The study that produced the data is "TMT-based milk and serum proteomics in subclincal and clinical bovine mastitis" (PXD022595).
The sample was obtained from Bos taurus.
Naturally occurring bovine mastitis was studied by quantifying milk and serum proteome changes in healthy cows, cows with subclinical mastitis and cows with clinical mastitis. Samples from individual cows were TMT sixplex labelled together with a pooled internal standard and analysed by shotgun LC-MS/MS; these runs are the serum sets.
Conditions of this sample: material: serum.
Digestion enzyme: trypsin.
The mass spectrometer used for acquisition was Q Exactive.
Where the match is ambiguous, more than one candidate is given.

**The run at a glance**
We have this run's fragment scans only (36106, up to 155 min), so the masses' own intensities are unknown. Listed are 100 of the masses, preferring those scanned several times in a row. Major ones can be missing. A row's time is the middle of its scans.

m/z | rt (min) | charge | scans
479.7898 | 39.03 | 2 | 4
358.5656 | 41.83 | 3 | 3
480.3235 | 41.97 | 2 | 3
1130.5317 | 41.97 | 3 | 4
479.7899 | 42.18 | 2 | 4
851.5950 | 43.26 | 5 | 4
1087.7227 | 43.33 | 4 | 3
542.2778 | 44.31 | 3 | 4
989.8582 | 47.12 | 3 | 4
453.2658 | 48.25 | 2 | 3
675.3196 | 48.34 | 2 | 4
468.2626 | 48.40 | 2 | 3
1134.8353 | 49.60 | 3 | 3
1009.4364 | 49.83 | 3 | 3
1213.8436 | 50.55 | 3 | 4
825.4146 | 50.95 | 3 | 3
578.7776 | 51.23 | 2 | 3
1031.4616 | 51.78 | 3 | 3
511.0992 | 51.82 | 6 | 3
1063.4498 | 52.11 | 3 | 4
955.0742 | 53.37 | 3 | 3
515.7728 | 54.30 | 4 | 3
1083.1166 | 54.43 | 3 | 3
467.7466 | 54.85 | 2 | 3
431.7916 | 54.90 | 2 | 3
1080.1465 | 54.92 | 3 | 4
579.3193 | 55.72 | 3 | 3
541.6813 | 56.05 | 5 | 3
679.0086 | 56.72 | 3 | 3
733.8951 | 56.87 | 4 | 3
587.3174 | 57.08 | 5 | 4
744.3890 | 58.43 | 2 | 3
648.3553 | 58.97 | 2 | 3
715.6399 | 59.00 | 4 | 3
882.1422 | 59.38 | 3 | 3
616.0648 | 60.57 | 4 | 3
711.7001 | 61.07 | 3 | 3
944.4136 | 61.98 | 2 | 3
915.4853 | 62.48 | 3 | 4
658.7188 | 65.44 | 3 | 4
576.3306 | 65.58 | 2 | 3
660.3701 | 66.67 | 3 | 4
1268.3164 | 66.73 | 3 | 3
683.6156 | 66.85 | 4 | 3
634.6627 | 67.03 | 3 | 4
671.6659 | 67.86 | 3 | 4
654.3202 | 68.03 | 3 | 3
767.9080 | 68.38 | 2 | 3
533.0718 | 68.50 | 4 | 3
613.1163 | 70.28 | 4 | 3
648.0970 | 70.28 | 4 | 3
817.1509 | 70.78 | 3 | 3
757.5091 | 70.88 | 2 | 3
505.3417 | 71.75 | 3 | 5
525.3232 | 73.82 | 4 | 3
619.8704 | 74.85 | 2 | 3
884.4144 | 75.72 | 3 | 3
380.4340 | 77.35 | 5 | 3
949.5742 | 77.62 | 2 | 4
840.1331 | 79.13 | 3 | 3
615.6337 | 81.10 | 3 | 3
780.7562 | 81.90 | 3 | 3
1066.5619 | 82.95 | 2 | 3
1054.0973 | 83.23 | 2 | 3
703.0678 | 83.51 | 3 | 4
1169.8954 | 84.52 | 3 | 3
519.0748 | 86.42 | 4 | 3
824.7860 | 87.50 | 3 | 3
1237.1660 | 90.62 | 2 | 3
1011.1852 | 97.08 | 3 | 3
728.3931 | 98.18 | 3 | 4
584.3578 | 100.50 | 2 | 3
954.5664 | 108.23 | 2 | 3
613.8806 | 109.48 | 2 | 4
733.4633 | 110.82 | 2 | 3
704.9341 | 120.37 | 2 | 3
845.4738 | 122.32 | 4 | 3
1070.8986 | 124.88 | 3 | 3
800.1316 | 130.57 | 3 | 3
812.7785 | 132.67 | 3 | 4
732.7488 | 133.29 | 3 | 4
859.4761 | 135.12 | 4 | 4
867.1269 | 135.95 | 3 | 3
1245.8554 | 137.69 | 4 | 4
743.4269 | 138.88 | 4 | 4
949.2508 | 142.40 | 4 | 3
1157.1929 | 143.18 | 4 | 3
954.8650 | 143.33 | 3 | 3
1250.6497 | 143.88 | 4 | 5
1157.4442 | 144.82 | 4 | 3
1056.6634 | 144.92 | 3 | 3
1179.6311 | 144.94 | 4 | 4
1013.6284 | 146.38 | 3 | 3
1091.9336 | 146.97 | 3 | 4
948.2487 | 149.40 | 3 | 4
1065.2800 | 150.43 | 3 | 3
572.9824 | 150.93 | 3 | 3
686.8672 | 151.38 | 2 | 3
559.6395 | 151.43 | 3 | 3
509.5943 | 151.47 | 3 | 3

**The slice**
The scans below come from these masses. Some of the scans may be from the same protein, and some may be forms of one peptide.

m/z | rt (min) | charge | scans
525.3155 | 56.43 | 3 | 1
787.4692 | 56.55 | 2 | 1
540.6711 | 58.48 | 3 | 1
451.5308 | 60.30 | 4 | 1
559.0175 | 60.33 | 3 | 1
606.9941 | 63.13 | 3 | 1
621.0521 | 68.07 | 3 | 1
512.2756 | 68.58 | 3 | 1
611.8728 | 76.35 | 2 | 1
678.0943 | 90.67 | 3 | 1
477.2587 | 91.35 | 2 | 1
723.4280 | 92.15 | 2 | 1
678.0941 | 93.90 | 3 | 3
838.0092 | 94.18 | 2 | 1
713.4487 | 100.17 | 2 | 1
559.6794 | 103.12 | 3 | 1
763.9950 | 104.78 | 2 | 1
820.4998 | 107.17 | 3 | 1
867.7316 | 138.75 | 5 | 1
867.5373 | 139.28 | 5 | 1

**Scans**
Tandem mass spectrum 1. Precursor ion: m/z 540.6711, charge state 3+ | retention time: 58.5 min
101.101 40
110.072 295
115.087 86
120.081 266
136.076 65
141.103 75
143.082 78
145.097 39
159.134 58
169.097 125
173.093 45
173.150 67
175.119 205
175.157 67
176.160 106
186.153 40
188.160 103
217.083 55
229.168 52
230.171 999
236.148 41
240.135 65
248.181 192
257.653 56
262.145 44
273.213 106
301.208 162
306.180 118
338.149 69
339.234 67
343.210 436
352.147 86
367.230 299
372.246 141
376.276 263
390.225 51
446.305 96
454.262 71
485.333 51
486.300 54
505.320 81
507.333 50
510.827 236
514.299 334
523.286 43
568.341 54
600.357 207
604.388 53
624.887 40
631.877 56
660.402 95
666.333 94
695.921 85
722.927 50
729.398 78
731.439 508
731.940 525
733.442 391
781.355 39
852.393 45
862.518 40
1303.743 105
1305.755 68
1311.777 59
Ions assigned: 376.276 y1 +K[TMT6plex]; 446.305 y4++ +ASK[TMT6plex]; 510.827 y5++ +E; 568.341 y6++ +D; 624.887 y7++ +I; 660.402 y8++ +A; 301.208 b1 +[TMT6plex]-A; 372.246 b2 +A; 485.333 b3 +I; 600.357 b4 +D; 729.398 b5 +E; 273.213 a1; 230.171 cleaved tag
Possible identities:
1. [TMT6plex]-AAIDEASK[TMT6plex]K[TMT6plex] (very high, 99%)
From: Apolipoprotein A-I (APOA1, P15497)

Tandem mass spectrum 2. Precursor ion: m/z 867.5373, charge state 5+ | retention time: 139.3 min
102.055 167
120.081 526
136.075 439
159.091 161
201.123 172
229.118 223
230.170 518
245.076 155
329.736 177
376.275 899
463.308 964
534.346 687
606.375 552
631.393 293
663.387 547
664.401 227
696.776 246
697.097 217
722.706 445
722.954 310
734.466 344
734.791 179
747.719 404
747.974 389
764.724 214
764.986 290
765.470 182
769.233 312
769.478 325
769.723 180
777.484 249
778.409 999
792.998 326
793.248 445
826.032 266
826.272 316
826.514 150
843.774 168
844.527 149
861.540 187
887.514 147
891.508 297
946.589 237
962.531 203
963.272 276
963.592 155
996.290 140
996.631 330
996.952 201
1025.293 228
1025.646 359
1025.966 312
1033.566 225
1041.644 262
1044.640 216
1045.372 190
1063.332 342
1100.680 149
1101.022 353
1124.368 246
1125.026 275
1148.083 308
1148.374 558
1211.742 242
Ions assigned: 376.275 y1 +K[TMT6plex]; 463.308 y2 +S; 534.346 y3 +A; 663.387 y4 +E; 778.409 y5 +D; 891.508 y6 +I; 962.531 y7 +A; 1033.566 y8 +A; 329.736 b2++ +[TMT6plex]-AK[TMT6plex]; 1211.742 b7; 606.375 b7++; 946.589 b13++; 631.393 b13+++; 1044.640 b15++ +PV; 696.776 b15+++; 734.466 b16+++ +L; 777.484 b17+++ +E; 963.272 b20+++ +SLK[TMT6plex]; 996.290 b21+++ +V; 1025.293 b22+++ +S; 1100.680 b24+++ +IL; 1124.368 b25+++ +A; 201.123 int(SL); 229.118 int(DL); 245.076 int(ED); 102.055 immonium E; 230.170 cleaved tag; 996.631 b21+++ isotope; 1101.022 b24+++ isotope
Possible identities:
1. [TMT6plex]-AK[TMT6plex]PVLEDLRQGLLPVLESLK[TMT6plex]VSILAAIDEASK[TMT6plex] as its M+1 isotope (very high, 98%)
From: Apolipoprotein A-I (APOA1, P15497)

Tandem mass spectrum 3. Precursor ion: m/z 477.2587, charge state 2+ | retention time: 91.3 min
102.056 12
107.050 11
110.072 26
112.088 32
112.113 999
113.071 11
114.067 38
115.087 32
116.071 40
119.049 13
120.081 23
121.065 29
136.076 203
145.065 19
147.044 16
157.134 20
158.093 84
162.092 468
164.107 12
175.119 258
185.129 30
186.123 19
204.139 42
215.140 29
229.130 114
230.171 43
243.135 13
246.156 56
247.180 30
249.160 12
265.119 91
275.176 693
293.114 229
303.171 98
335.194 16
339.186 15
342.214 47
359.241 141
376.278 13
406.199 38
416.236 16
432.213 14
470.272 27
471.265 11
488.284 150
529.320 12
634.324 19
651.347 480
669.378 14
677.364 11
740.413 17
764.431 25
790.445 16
Ions assigned: no ion series assigned
Possible identities: unassigned

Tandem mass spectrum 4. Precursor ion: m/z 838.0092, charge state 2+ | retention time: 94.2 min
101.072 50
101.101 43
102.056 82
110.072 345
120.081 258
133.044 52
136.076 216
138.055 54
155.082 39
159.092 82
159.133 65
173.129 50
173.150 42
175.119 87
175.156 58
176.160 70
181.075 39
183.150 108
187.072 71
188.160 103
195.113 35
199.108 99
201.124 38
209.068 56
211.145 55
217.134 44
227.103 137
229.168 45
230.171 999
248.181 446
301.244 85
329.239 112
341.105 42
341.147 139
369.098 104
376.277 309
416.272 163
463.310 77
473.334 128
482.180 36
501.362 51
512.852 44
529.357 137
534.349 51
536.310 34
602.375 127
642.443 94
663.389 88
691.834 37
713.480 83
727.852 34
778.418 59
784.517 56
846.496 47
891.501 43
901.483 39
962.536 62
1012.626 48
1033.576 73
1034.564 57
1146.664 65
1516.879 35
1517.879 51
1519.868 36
Ions assigned: 376.277 y1 +K[TMT6plex]; 463.310 y2 +S; 534.349 y3 +A; 663.389 y4 +E; 778.418 y5 +D; 891.501 y6 +I; 962.536 y7 +A; 1033.576 y8 +A; 1146.664 y9 +L; 329.239 b1 +[TMT6plex]-V; 416.272 b2 +S; 529.357 b3 +I; 642.443 b4 +L; 713.480 b5 +A; 784.517 b6 +A; 1012.626 b8 +ID; 301.244 a1; 501.362 a3; 102.056 immonium E; 230.171 cleaved tag
Possible identities:
1. [TMT6plex]-VSILAAIDEASK[TMT6plex] (very high, 99%)
From: Apolipoprotein A-I (APOA1, P15497)

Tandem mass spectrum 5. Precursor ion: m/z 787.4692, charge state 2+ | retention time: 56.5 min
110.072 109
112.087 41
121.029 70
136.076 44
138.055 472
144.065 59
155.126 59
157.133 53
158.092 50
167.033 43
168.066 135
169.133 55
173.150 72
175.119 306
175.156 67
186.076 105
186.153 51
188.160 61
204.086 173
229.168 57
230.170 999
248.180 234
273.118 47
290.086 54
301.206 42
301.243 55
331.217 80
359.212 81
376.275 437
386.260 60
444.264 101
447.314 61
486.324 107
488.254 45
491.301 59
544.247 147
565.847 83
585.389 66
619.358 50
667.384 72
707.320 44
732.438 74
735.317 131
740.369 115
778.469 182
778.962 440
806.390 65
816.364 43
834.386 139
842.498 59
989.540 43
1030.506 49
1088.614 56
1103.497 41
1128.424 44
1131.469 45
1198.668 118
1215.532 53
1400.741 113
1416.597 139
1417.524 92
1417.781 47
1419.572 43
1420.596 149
Ions assigned: 376.275 y1 +K[TMT6plex]; 491.301 y2 +D; 619.358 y3 +Q; 732.438 y4 +L; 989.540 y6 +QE; 1088.614 y7 +V; 486.324 b2 +QK[TMT6plex]; 585.389 b3 +V; 842.498 b5 +QE; 1198.668 b8 +LQD; 778.469 p-H2O++; 778.962 p-NH3++; 230.170 cleaved tag
Possible identities:
1. QK[TMT6plex]VQELQDK[TMT6plex] (very high, 99%)
From: Apolipoprotein A-I (APOA1, P15497)

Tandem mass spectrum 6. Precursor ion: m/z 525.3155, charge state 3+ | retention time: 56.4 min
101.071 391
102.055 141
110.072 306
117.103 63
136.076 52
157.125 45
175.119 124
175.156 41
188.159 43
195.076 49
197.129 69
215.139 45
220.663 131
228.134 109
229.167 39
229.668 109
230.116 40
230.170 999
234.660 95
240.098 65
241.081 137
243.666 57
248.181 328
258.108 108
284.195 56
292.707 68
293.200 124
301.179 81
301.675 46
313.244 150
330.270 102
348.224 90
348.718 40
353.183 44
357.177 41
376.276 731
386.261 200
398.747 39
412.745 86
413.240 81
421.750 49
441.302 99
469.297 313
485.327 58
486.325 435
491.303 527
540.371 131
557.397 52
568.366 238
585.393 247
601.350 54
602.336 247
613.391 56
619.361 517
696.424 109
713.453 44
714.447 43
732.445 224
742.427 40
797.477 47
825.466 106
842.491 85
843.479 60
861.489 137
Same neutral mass as scan 5, in a different charge state and at about the same time. Recurring here: that scan's b2, b3, b5, y1, y2, y3 and y4.
Ions assigned: 376.276 y1 +K[TMT6plex]; 491.303 y2 +D; 619.361 y3 +Q; 732.445 y4 +L; 861.489 y5 +E; 486.325 b2 +QK[TMT6plex]; 243.666 b2++; 585.393 b3 +V; 293.200 b3++; 713.453 b4 +Q; 842.491 b5 +E; 421.750 b5++; 601.350 y3-H2O; 602.336 y3-NH3; 301.179 y3-H2O++; 843.479 y5-H2O; 469.297 b2-NH3; 234.660 b2-H2O++; 568.366 b3-NH3; 284.195 b3-H2O++; 696.424 b4-NH3; 348.224 b4-H2O++; 348.718 b4-NH3++; 825.466 b5-NH3; 412.745 b5-H2O++; 413.240 b5-NH3++; 101.071 a1; 557.397 a3; 228.134 int(VQ); 230.116 int(QE-CO); 240.098 int(QE-H2O); 258.108 int(QE); 357.177 int(VQE); 102.055 immonium E; 230.170 cleaved tag
Possible identities:
1. QK[TMT6plex]VQELQDK[TMT6plex] (very high, 99%)
From: Apolipoprotein A-I (APOA1, P15497)

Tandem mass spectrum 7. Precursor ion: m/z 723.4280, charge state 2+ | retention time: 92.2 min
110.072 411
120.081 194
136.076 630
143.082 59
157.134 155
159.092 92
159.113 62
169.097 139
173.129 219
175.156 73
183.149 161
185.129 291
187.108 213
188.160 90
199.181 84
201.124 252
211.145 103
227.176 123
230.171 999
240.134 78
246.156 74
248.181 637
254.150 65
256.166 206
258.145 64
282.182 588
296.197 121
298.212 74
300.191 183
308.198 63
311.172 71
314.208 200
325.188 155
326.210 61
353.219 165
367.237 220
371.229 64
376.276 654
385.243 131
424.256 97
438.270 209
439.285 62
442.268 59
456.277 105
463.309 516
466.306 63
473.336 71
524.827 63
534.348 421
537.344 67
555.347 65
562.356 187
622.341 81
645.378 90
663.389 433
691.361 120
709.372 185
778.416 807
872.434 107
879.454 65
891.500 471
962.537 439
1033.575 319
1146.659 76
Compared with scan 4, the neutral mass is about 229.16 Da lighter. Recurring here: scan 4's y2, y3, y4, y5, y6, y7, y8 and y9. Moved by the same mass: that scan's b2 to 187.108, b3 to 300.191, b6 to 555.347.
Ions assigned: 376.276 y1 +K[TMT6plex]; 463.309 y2 +S; 534.348 y3 +A; 663.389 y4 +E; 778.416 y5 +D; 891.500 y6 +I; 962.537 y7 +A; 1033.575 y8 +A; 1146.659 y9 +L; 187.108 b2 +VS; 300.191 b3 +I; 555.347 b6 +LAA; 645.378 y4-H2O; 169.097 b2-H2O; 282.182 b3-H2O; 466.306 b5-H2O; 537.344 b6-H2O; 159.113 a2; 143.082 int(AA); 157.134 int(LA-CO); 173.129 int(SI-CO); 185.129 int(LA); 199.181 int(IL-CO); 201.124 int(SI); 227.176 int(IL); 256.166 int(LAA); 296.197 int(SIL-H2O); 298.212 int(ILA); 314.208 int(SIL); 385.243 int(SILA); 230.171 cleaved tag
Possible identities:
1. VSILAAIDEASK[TMT6plex] (very high, 99%)
From: Apolipoprotein A-I (APOA1, P15497)

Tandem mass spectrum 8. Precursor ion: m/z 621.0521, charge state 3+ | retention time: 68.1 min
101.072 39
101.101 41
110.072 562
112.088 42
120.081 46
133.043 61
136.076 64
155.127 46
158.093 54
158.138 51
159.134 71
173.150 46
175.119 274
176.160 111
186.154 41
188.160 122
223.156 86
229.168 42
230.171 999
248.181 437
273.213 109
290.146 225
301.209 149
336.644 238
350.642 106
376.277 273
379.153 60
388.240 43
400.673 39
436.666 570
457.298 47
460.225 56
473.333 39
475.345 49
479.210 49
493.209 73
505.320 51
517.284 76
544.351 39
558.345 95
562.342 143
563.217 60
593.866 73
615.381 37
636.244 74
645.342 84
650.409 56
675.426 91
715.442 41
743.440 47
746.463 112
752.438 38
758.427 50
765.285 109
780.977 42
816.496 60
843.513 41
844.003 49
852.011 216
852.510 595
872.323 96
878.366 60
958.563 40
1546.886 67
Ions assigned: 376.277 y1 +K[TMT6plex]; 505.320 y2 +E; 562.342 y3 +G; 675.426 y4 +L; 746.463 y5 +A; 780.977 y10++; 301.209 b1 +[TMT6plex]-A; 388.240 b2 +S; 517.284 b3 +E; 645.342 b4 +Q; 758.427 b5 +L; 558.345 b6++ +K[TMT6plex]; 593.866 b7++ +A; 650.409 b8++ +L; 743.440 b10++ +GE; 273.213 a1; 615.381 p-NH3+++; 101.072 immonium Q; 230.171 cleaved tag
Possible identities:
1. [TMT6plex]-ASEQLK[TMT6plex]ALGEK[TMT6plex] (very high, 99%)
From: Apolipoprotein A-I (APOA1, P15497)

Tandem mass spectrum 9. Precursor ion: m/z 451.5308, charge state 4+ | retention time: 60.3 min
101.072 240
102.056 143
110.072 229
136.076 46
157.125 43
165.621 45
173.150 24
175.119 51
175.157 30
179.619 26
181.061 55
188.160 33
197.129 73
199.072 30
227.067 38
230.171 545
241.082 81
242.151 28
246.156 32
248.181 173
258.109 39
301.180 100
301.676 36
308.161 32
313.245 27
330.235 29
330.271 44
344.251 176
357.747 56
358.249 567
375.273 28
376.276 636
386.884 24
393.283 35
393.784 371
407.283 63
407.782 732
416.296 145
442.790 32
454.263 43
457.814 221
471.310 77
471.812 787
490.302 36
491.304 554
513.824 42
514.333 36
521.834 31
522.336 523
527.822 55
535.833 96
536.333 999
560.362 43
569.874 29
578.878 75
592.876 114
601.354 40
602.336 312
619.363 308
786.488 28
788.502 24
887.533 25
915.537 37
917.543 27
Compared with scan 6, this peptide measures about 229.17 Da heavier. Recurring here: scan 6's y1, y2 and y3. Moved by the same mass, divided by the ion's charge: scan 6's b2++ to 358.249, b3++ to 407.782, b5++ to 536.333.
Ions assigned: 376.276 y1 +K[TMT6plex]; 491.304 y2 +D; 246.156 y2++; 619.363 y3 +Q; 358.249 b2++ +[TMT6plex]-QK[TMT6plex]; 407.782 b3++ +V; 471.812 b4++ +Q; 536.333 b5++ +E; 592.876 b6++ +L; 601.354 y3-H2O; 602.336 y3-NH3; 301.180 y3-H2O++; 527.822 b5-NH3++; 330.235 a1; 242.151 int(LQ); 258.109 int(QE); 101.072 immonium Q; 102.056 immonium E; 230.171 cleaved tag
Possible identities:
1. [TMT6plex]-QK[TMT6plex]VQELQDK[TMT6plex] (very high, 99%)
From: Apolipoprotein A-I (APOA1, P15497)

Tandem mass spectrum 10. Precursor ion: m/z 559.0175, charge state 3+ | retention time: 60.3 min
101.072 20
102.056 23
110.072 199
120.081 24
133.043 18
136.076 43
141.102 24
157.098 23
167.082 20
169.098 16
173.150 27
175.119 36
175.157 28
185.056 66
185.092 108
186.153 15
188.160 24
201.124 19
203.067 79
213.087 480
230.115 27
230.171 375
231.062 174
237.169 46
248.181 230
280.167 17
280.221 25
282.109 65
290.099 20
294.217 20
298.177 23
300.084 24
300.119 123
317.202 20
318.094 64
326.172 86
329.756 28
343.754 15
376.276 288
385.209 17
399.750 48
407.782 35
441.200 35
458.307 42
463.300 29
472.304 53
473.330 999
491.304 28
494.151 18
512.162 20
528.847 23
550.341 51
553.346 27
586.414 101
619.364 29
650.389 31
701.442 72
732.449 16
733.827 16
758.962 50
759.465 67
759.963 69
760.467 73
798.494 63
Compared with scan 6, this peptide measures about 101.11 Da heavier. The peaks in common include that scan's y1, y2, y3 and y4. Moved by the same mass, divided by the ion's charge: scan 6's b2++ to 294.217 (b1++ here), b3++ to 343.754 (b2++ here), b5++ to 472.304 (b4++ here).
Ions assigned: 376.276 y1 +K[TMT6plex]; 491.304 y2 +D; 619.364 y3 +Q; 732.449 y4 +L; 294.217 b1++ +[TMT6plex]-K[TMT6plex]; 343.754 b2++ +V; 407.782 b3++ +Q; 472.304 b4++ +E; 528.847 b5++ +L; 650.389 b7++ +QD; 463.300 b4-H2O++; 553.346 p-NH3+++; 101.072 immonium Q; 102.056 immonium E; 230.171 cleaved tag
Possible identities:
1. [TMT6plex]-K[TMT6plex]VQELQDK[TMT6plex] (high, 90%)
From: Apolipoprotein A-I (APOA1, P15497)

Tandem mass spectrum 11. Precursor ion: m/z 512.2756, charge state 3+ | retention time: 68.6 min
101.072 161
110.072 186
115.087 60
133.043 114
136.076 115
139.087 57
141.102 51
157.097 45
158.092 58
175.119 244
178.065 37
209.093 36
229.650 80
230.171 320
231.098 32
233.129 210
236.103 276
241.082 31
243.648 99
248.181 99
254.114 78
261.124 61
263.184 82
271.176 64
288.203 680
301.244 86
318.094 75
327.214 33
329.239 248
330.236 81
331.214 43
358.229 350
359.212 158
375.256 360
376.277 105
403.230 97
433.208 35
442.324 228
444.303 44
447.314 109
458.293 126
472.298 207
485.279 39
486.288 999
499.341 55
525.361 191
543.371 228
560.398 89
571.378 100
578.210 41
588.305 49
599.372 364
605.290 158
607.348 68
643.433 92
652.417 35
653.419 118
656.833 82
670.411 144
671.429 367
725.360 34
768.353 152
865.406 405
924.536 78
Ions assigned: 175.119 y1 +R; 288.203 y2 +L; 403.230 y3 +D; 605.290 y5 +SD; 768.353 y6 +Y; 865.406 y7 +P; 433.208 y7++; 358.229 b1 +[TMT6plex]-Q; 486.288 b2 +Q; 599.372 b3 +L; 670.411 b4 +A; 158.092 y1-NH3; 271.176 y2-NH3; 330.236 a1; 458.293 a2; 571.378 a3; 233.129 int(PY-CO); 261.124 int(PY); 318.094 int(SDD); 578.210 int(PYSDD); 101.072 immonium Q; 136.076 immonium Y; 230.171 cleaved tag
Possible identities:
1. [TMT6plex]-QQLAPYSDDLR (very high, 99%)
From: Apolipoprotein A-I (APOA1, P15497)

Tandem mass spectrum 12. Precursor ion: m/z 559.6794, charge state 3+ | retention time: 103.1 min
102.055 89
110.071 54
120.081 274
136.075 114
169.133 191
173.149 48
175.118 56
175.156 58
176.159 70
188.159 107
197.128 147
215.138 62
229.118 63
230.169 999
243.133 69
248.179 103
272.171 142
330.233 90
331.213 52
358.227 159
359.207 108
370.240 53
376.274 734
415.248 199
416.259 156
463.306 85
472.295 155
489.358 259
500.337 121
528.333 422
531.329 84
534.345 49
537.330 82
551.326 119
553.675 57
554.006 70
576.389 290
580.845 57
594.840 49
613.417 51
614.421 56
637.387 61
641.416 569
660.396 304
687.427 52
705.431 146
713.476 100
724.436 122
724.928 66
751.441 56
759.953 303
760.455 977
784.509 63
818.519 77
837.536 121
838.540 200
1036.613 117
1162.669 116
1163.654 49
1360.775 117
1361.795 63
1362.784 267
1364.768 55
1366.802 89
Ions assigned: no ion series assigned
Possible identities: no peptide assigned

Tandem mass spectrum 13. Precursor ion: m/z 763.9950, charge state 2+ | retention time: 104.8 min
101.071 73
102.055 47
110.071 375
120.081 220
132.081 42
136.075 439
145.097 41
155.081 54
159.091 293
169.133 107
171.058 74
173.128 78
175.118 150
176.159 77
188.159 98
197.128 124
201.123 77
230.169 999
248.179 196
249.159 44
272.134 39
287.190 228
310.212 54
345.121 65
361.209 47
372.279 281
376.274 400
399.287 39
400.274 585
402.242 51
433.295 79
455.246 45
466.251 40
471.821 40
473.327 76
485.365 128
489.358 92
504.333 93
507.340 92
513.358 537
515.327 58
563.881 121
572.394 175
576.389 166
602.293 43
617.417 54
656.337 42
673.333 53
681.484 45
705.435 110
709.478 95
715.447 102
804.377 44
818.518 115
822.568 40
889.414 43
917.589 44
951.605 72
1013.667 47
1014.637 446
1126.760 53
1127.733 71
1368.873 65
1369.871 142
Ions assigned: 376.274 y1 +K[TMT6plex]; 489.358 y2 +L; 576.389 y3 +S; 705.435 y4 +E; 818.518 y5 +L; 917.589 y6 +V; 1014.637 y7 +P; 1127.733 y8 +L; 287.190 b1 +[TMT6plex]-G; 400.274 b2 +L; 513.358 b3 +L; 709.478 b5 +PV; 822.568 b6 +L; 951.605 b7 +E; 372.279 a2; 485.365 a3; 681.484 a5; 310.212 int(LPV); 102.055 immonium E; 230.169 cleaved tag
Possible identities:
1. [TMT6plex]-GLLPVLESLK[TMT6plex] (very high, 99%)
From: Apolipoprotein A-I (APOA1, P15497)

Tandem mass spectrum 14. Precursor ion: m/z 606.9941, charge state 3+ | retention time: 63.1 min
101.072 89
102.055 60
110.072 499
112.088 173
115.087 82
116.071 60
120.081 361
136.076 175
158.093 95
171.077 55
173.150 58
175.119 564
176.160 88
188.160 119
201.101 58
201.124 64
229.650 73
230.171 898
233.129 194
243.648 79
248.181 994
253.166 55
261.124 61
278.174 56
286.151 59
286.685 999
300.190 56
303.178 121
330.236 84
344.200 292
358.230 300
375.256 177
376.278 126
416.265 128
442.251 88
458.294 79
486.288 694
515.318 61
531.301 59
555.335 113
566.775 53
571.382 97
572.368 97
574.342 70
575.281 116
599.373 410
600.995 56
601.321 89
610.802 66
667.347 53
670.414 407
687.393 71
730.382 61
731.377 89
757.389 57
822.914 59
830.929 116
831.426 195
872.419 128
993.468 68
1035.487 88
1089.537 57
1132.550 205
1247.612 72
Against scan 11, the neutral mass is about 284.16 Da heavier. The peaks in common include scan 11's b1, b2, b3, b4 and y1. Shifted by that mass, divided by the ion's charge: scan 11's y2 to 572.368 (y4 here), y3 to 687.393 (y5 here), y7++ to 575.281 (y9++ here).
Ions assigned: 175.119 y1 +R; 303.178 y2 +Q; 572.368 y4 +LR; 286.685 y4++; 687.393 y5 +D; 344.200 y5++; 575.281 y9++; 610.802 y10++ +A; 667.347 y11++ +L; 731.377 y12++ +Q; 358.230 b1 +[TMT6plex]-Q; 486.288 b2 +Q; 599.373 b3 +L; 670.414 b4 +A; 1247.612 b9; 158.093 y1-NH3; 286.151 y2-NH3; 442.251 y3-NH3; 555.335 y4-NH3; 278.174 y4-NH3++; 872.419 y7-NH3; 1035.487 y8-NH3; 1132.550 y9-NH3; 566.775 y9-NH3++; 330.236 a1; 458.294 a2; 571.382 a3; 600.995 p-H2O+++; 601.321 p-NH3+++; 233.129 int(PY-CO); 261.124 int(PY); 101.072 immonium Q; 112.088 immonium R-NH3; 136.076 immonium Y; 230.171 cleaved tag
Possible identities:
1. [TMT6plex]-QQLAPYSDDLRQR (very high, 99%)
From: Apolipoprotein A-I (APOA1, P15497)

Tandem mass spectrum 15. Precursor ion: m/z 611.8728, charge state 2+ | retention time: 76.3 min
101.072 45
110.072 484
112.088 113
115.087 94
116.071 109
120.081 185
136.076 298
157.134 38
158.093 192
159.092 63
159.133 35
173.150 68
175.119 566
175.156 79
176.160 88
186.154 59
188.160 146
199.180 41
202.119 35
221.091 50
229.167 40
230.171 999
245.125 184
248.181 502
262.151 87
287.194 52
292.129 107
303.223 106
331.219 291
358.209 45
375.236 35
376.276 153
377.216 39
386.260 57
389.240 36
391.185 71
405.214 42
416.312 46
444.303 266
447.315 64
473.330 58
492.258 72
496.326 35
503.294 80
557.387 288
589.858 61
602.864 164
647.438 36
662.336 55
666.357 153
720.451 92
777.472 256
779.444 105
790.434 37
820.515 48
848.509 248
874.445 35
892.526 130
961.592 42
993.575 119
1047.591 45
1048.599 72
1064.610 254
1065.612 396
Ions assigned: 175.119 y1 +R; 262.151 y2 +S; 375.236 y3 +L; 503.294 y5 +GA; 666.357 y6 +Y; 779.444 y7 +I; 892.526 y8 +L; 331.219 b1 +[TMT6plex]-T; 444.303 b2 +L; 557.387 b3 +I; 720.451 b4 +Y; 777.472 b5 +G; 848.509 b6 +A; 961.592 b7 +L; 158.093 y1-NH3; 245.125 y2-NH3; 358.209 y3-NH3; 303.223 a1; 416.312 a2; 820.515 a6; 602.864 p-H2O++; 221.091 int(YG); 292.129 int(YGA); 405.214 int(IYGA); 112.088 immonium R-NH3; 136.076 immonium Y; 230.171 cleaved tag
Possible identities:
1. [TMT6plex]-TLIYGALSR (moderate, 75%)

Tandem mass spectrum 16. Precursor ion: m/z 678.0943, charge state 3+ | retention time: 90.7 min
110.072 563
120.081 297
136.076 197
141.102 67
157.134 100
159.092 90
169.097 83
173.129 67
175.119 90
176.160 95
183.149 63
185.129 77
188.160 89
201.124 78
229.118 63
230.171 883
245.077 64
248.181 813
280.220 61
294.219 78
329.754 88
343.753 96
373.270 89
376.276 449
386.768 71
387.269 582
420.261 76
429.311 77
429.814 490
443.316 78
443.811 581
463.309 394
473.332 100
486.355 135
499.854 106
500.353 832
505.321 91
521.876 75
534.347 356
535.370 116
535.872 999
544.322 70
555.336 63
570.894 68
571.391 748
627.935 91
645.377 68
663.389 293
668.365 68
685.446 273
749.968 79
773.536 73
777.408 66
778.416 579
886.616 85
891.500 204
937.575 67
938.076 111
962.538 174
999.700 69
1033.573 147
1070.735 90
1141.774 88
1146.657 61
Relative to scan 4, this peptide measures about 357.26 Da heavier. Recurring here: that scan's y2, y3, y4, y5, y6, y7, y8 and y9. Shifted by that mass: that scan's b2 to 773.536 (b3 here), b3 to 886.616 (b4 here), b4 to 999.700 (b5 here), b5 to 1070.735 (b6 here), b6 to 1141.774 (b7 here).
Ions assigned: 376.276 y1 +K[TMT6plex]; 463.309 y2 +S; 534.347 y3 +A; 663.389 y4 +E; 778.416 y5 +D; 891.500 y6 +I; 962.538 y7 +A; 1033.573 y8 +A; 1146.657 y9 +L; 294.219 b1++ +[TMT6plex]-K[TMT6plex]; 343.753 b2++ +V; 773.536 b3 +S; 387.269 b3++; 886.616 b4 +I; 443.811 b4++; 999.700 b5 +L; 500.353 b5++; 1070.735 b6 +A; 535.872 b6++; 1141.774 b7 +A; 571.391 b7++; 627.935 b8++ +I; 685.446 b9++ +D; 749.968 b10++ +E; 645.377 y4-H2O; 157.134 int(LA-CO); 173.129 int(SI-CO); 185.129 int(LA); 201.124 int(SI); 229.118 int(ID); 245.077 int(DE); 230.171 cleaved tag
Possible identities:
1. [TMT6plex]-K[TMT6plex]VSILAAIDEASK[TMT6plex] (very high, 99%)
From: Apolipoprotein A-I (APOA1, P15497)

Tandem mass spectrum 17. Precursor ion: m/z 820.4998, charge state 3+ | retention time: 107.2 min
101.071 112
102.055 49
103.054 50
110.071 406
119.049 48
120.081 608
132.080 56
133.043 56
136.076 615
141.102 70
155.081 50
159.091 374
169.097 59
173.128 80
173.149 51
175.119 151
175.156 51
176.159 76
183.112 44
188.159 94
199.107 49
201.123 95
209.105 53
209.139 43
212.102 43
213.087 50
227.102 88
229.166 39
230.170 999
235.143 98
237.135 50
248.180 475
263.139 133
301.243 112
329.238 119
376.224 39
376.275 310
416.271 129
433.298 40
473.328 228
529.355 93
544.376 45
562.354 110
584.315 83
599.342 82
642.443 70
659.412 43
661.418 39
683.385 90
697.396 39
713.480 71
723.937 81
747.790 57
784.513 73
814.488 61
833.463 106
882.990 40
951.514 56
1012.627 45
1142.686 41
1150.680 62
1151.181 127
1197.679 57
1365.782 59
Ions assigned: 659.412 y8++; 723.937 y9++ +E; 329.238 b1 +[TMT6plex]-V; 416.271 b2 +S; 529.355 b3 +I; 642.443 b4 +L; 713.480 b5 +A; 784.513 b6 +A; 1012.627 b8 +ID; 301.243 a1; 814.488 p-NH3+++; 101.071 immonium Q; 102.055 immonium E; 230.170 cleaved tag
Possible identities:
1. [TMT6plex]-VSILAAIDEASK[TMT6plex]K[TMT6plex]LNAQ as its M+1 isotope (moderate, 80%)
From: Apolipoprotein A-I (APOA1, P15497), if the peptide is right

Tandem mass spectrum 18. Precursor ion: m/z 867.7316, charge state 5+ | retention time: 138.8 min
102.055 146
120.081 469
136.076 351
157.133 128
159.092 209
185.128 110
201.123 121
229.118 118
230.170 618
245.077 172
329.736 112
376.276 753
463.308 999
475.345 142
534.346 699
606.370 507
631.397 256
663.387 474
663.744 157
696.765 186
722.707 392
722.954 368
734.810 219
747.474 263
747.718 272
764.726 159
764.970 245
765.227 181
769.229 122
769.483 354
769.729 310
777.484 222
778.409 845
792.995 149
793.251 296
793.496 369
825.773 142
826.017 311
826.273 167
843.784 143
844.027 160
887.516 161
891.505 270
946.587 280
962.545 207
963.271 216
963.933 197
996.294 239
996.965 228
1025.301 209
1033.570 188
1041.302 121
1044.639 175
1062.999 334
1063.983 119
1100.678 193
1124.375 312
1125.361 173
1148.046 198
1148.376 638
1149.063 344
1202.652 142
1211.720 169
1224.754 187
Ions assigned: 376.276 y1 +K[TMT6plex]; 463.308 y2 +S; 534.346 y3 +A; 663.387 y4 +E; 778.409 y5 +D; 891.505 y6 +I; 962.545 y7 +A; 1033.570 y8 +A; 1041.302 y25+++; 329.736 b2++ +[TMT6plex]-AK[TMT6plex]; 1211.720 b7; 606.370 b7++; 946.587 b13++; 631.397 b13+++; 663.744 b14+++ +P; 1044.639 b15++ +V; 696.765 b15+++; 777.484 b17+++ +LE; 963.271 b20+++ +SLK[TMT6plex]; 996.294 b21+++ +V; 1025.301 b22+++ +S; 1062.999 b23+++ +I; 1100.678 b24+++ +L; 1124.375 b25+++ +A; 1148.046 b26+++ +A; 157.133 int(LA-CO); 185.128 int(LA); 201.123 int(SL); 229.118 int(DL); 245.077 int(ED); 102.055 immonium E; 230.170 cleaved tag; 1148.376 b26+++ isotope
Possible identities:
1. [TMT6plex]-AK[TMT6plex]PVLEDLRQGLLPVLESLK[TMT6plex]VSILAAIDEASK[TMT6plex] as its M+2 isotope (very high, 99%)
From: Apolipoprotein A-I (APOA1, P15497)

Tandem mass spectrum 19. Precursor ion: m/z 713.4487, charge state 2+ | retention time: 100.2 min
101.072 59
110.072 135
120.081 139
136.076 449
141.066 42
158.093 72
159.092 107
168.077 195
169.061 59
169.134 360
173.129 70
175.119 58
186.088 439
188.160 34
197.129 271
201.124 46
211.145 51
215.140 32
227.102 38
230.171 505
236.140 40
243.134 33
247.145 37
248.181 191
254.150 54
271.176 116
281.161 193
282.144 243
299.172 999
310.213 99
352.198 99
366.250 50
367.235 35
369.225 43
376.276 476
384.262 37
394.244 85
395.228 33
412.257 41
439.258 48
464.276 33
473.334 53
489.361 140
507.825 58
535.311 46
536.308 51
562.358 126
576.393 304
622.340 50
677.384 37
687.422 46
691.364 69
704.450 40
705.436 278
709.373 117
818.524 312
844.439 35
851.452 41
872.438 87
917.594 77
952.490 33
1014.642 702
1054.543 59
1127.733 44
Against scan 13, this peptide measures about 101.09 Da lighter. The peaks in common include that scan's y1, y2, y3, y4, y5, y6, y7 and y8. Shifted by that mass: that scan's b3 to 412.257 (b4 here).
Ions assigned: 376.276 y1 +K[TMT6plex]; 489.361 y2 +L; 576.393 y3 +S; 705.436 y4 +E; 818.524 y5 +L; 917.594 y6 +V; 1014.642 y7 +P; 507.825 y7++; 1127.733 y8 +L; 186.088 b2 +QG; 299.172 b3 +L; 412.257 b4 +L; 687.422 y4-H2O; 168.077 b2-H2O; 169.061 b2-NH3; 281.161 b3-H2O; 282.144 b3-NH3; 394.244 b4-H2O; 395.228 b4-NH3; 101.072 a1; 158.093 a2; 271.176 a3; 384.262 a4; 704.450 p-H2O++; 169.134 int(PV-CO); 173.129 int(SL-CO); 197.129 int(PV); 201.124 int(SL); 211.145 int(LP); 215.140 int(LE-CO); 243.134 int(LE); 310.213 int(LPV); 439.258 int(PVLE); 230.171 cleaved tag
Possible identities:
1. QGLLPVLESLK[TMT6plex] (very high, 99%)
From: Apolipoprotein A-I (APOA1, P15497)

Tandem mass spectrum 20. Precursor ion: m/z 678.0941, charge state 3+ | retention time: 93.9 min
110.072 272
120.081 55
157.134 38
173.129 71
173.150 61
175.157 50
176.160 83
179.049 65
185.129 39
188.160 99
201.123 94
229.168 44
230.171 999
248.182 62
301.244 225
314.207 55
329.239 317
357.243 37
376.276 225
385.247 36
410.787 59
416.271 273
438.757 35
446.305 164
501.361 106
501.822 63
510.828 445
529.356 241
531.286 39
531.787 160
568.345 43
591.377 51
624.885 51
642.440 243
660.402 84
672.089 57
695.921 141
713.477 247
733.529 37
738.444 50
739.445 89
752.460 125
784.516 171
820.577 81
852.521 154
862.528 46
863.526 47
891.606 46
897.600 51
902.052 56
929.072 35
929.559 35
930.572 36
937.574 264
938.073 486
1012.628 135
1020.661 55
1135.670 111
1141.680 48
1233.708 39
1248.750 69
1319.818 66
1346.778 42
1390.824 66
Relative to scan 4, this peptide measures about 357.26 Da heavier. Shared peaks include that scan's b1, b2, b3, b4, b5, b6, b8 and y1. Moved by the same mass: that scan's y2 to 820.577 (y3 here), y3 to 891.606 (y4 here), y5 to 1135.670 (y6 here), y6 to 1248.750 (y7 here), y8 to 1390.824 (y9 here).
Ions assigned: 376.276 y1 +K[TMT6plex]; 733.529 y2 +K[TMT6plex]; 820.577 y3 +S; 410.787 y3++; 891.606 y4 +A; 446.305 y4++; 510.828 y5++ +E; 1135.670 y6 +D; 568.345 y6++; 1248.750 y7 +I; 624.885 y7++; 660.402 y8++ +A; 1390.824 y9 +A; 695.921 y9++; 752.460 y10++ +L; 852.521 y12++ +SI; 329.239 b1 +[TMT6plex]-V; 416.271 b2 +S; 529.356 b3 +I; 642.440 b4 +L; 713.477 b5 +A; 784.516 b6 +A; 897.600 b7 +I; 1012.628 b8 +D; 1141.680 b9 +E; 501.822 y5-H2O++; 301.244 a1; 501.361 a3; 672.089 p-H2O+++; 157.134 int(LA-CO); 173.129 int(SI-CO); 185.129 int(LA); 201.123 int(SI); 314.207 int(SIL); 385.247 int(SILA); 230.171 cleaved tag
Possible identities:
1. [TMT6plex]-VSILAAIDEASK[TMT6plex]K[TMT6plex] (very high, 99%)
From: Apolipoprotein A-I (APOA1, P15497)

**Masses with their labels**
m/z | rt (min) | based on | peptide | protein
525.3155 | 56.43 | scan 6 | QK[TMT6plex]VQELQDK[TMT6plex] | APOA1
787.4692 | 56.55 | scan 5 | QK[TMT6plex]VQELQDK[TMT6plex] | APOA1
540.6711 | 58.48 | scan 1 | [TMT6plex]-AAIDEASK[TMT6plex]K[TMT6plex] | APOA1
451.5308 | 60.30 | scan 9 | [TMT6plex]-QK[TMT6plex]VQELQDK[TMT6plex] | APOA1
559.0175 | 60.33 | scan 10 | [TMT6plex]-K[TMT6plex]VQELQDK[TMT6plex] | APOA1
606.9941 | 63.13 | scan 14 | [TMT6plex]-QQLAPYSDDLRQR | APOA1
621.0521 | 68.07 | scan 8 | [TMT6plex]-ASEQLK[TMT6plex]ALGEK[TMT6plex] | APOA1
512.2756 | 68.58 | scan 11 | [TMT6plex]-QQLAPYSDDLR | APOA1
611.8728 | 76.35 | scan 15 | [TMT6plex]-TLIYGALSR (uncertain) | -
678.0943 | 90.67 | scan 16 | [TMT6plex]-K[TMT6plex]VSILAAIDEASK[TMT6plex] | APOA1
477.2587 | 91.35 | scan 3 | unlabelled | -
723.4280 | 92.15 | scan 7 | VSILAAIDEASK[TMT6plex] | APOA1
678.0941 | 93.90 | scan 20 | [TMT6plex]-VSILAAIDEASK[TMT6plex]K[TMT6plex] | APOA1
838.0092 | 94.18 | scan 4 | [TMT6plex]-VSILAAIDEASK[TMT6plex] | APOA1
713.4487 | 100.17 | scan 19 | QGLLPVLESLK[TMT6plex] | APOA1
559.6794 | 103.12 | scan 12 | unlabelled | -
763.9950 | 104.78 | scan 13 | [TMT6plex]-GLLPVLESLK[TMT6plex] | APOA1
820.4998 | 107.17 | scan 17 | [TMT6plex]-VSILAAIDEASK[TMT6plex]K[TMT6plex]LNAQ as its M+1 isotope (uncertain) | APOA1, if the peptide is right
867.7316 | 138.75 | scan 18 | [TMT6plex]-AK[TMT6plex]PVLEDLRQGLLPVLESLK[TMT6plex]VSILAAIDEASK[TMT6plex] as its M+2 isotope | APOA1
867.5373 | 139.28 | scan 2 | [TMT6plex]-AK[TMT6plex]PVLEDLRQGLLPVLESLK[TMT6plex]VSILAAIDEASK[TMT6plex] as its M+1 isotope | APOA1

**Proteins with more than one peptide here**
- Scans 1, 2, 4, 5, 6, 7, 8, 9, 10, 11, 13, 14, 16, 18, 19 and 20: 12 peptides of Apolipoprotein A-I (APOA1, P15497). These scans cover residues 155-163, 184-196 and 218-261 of its 265 residues. Scan 17 may belong here too.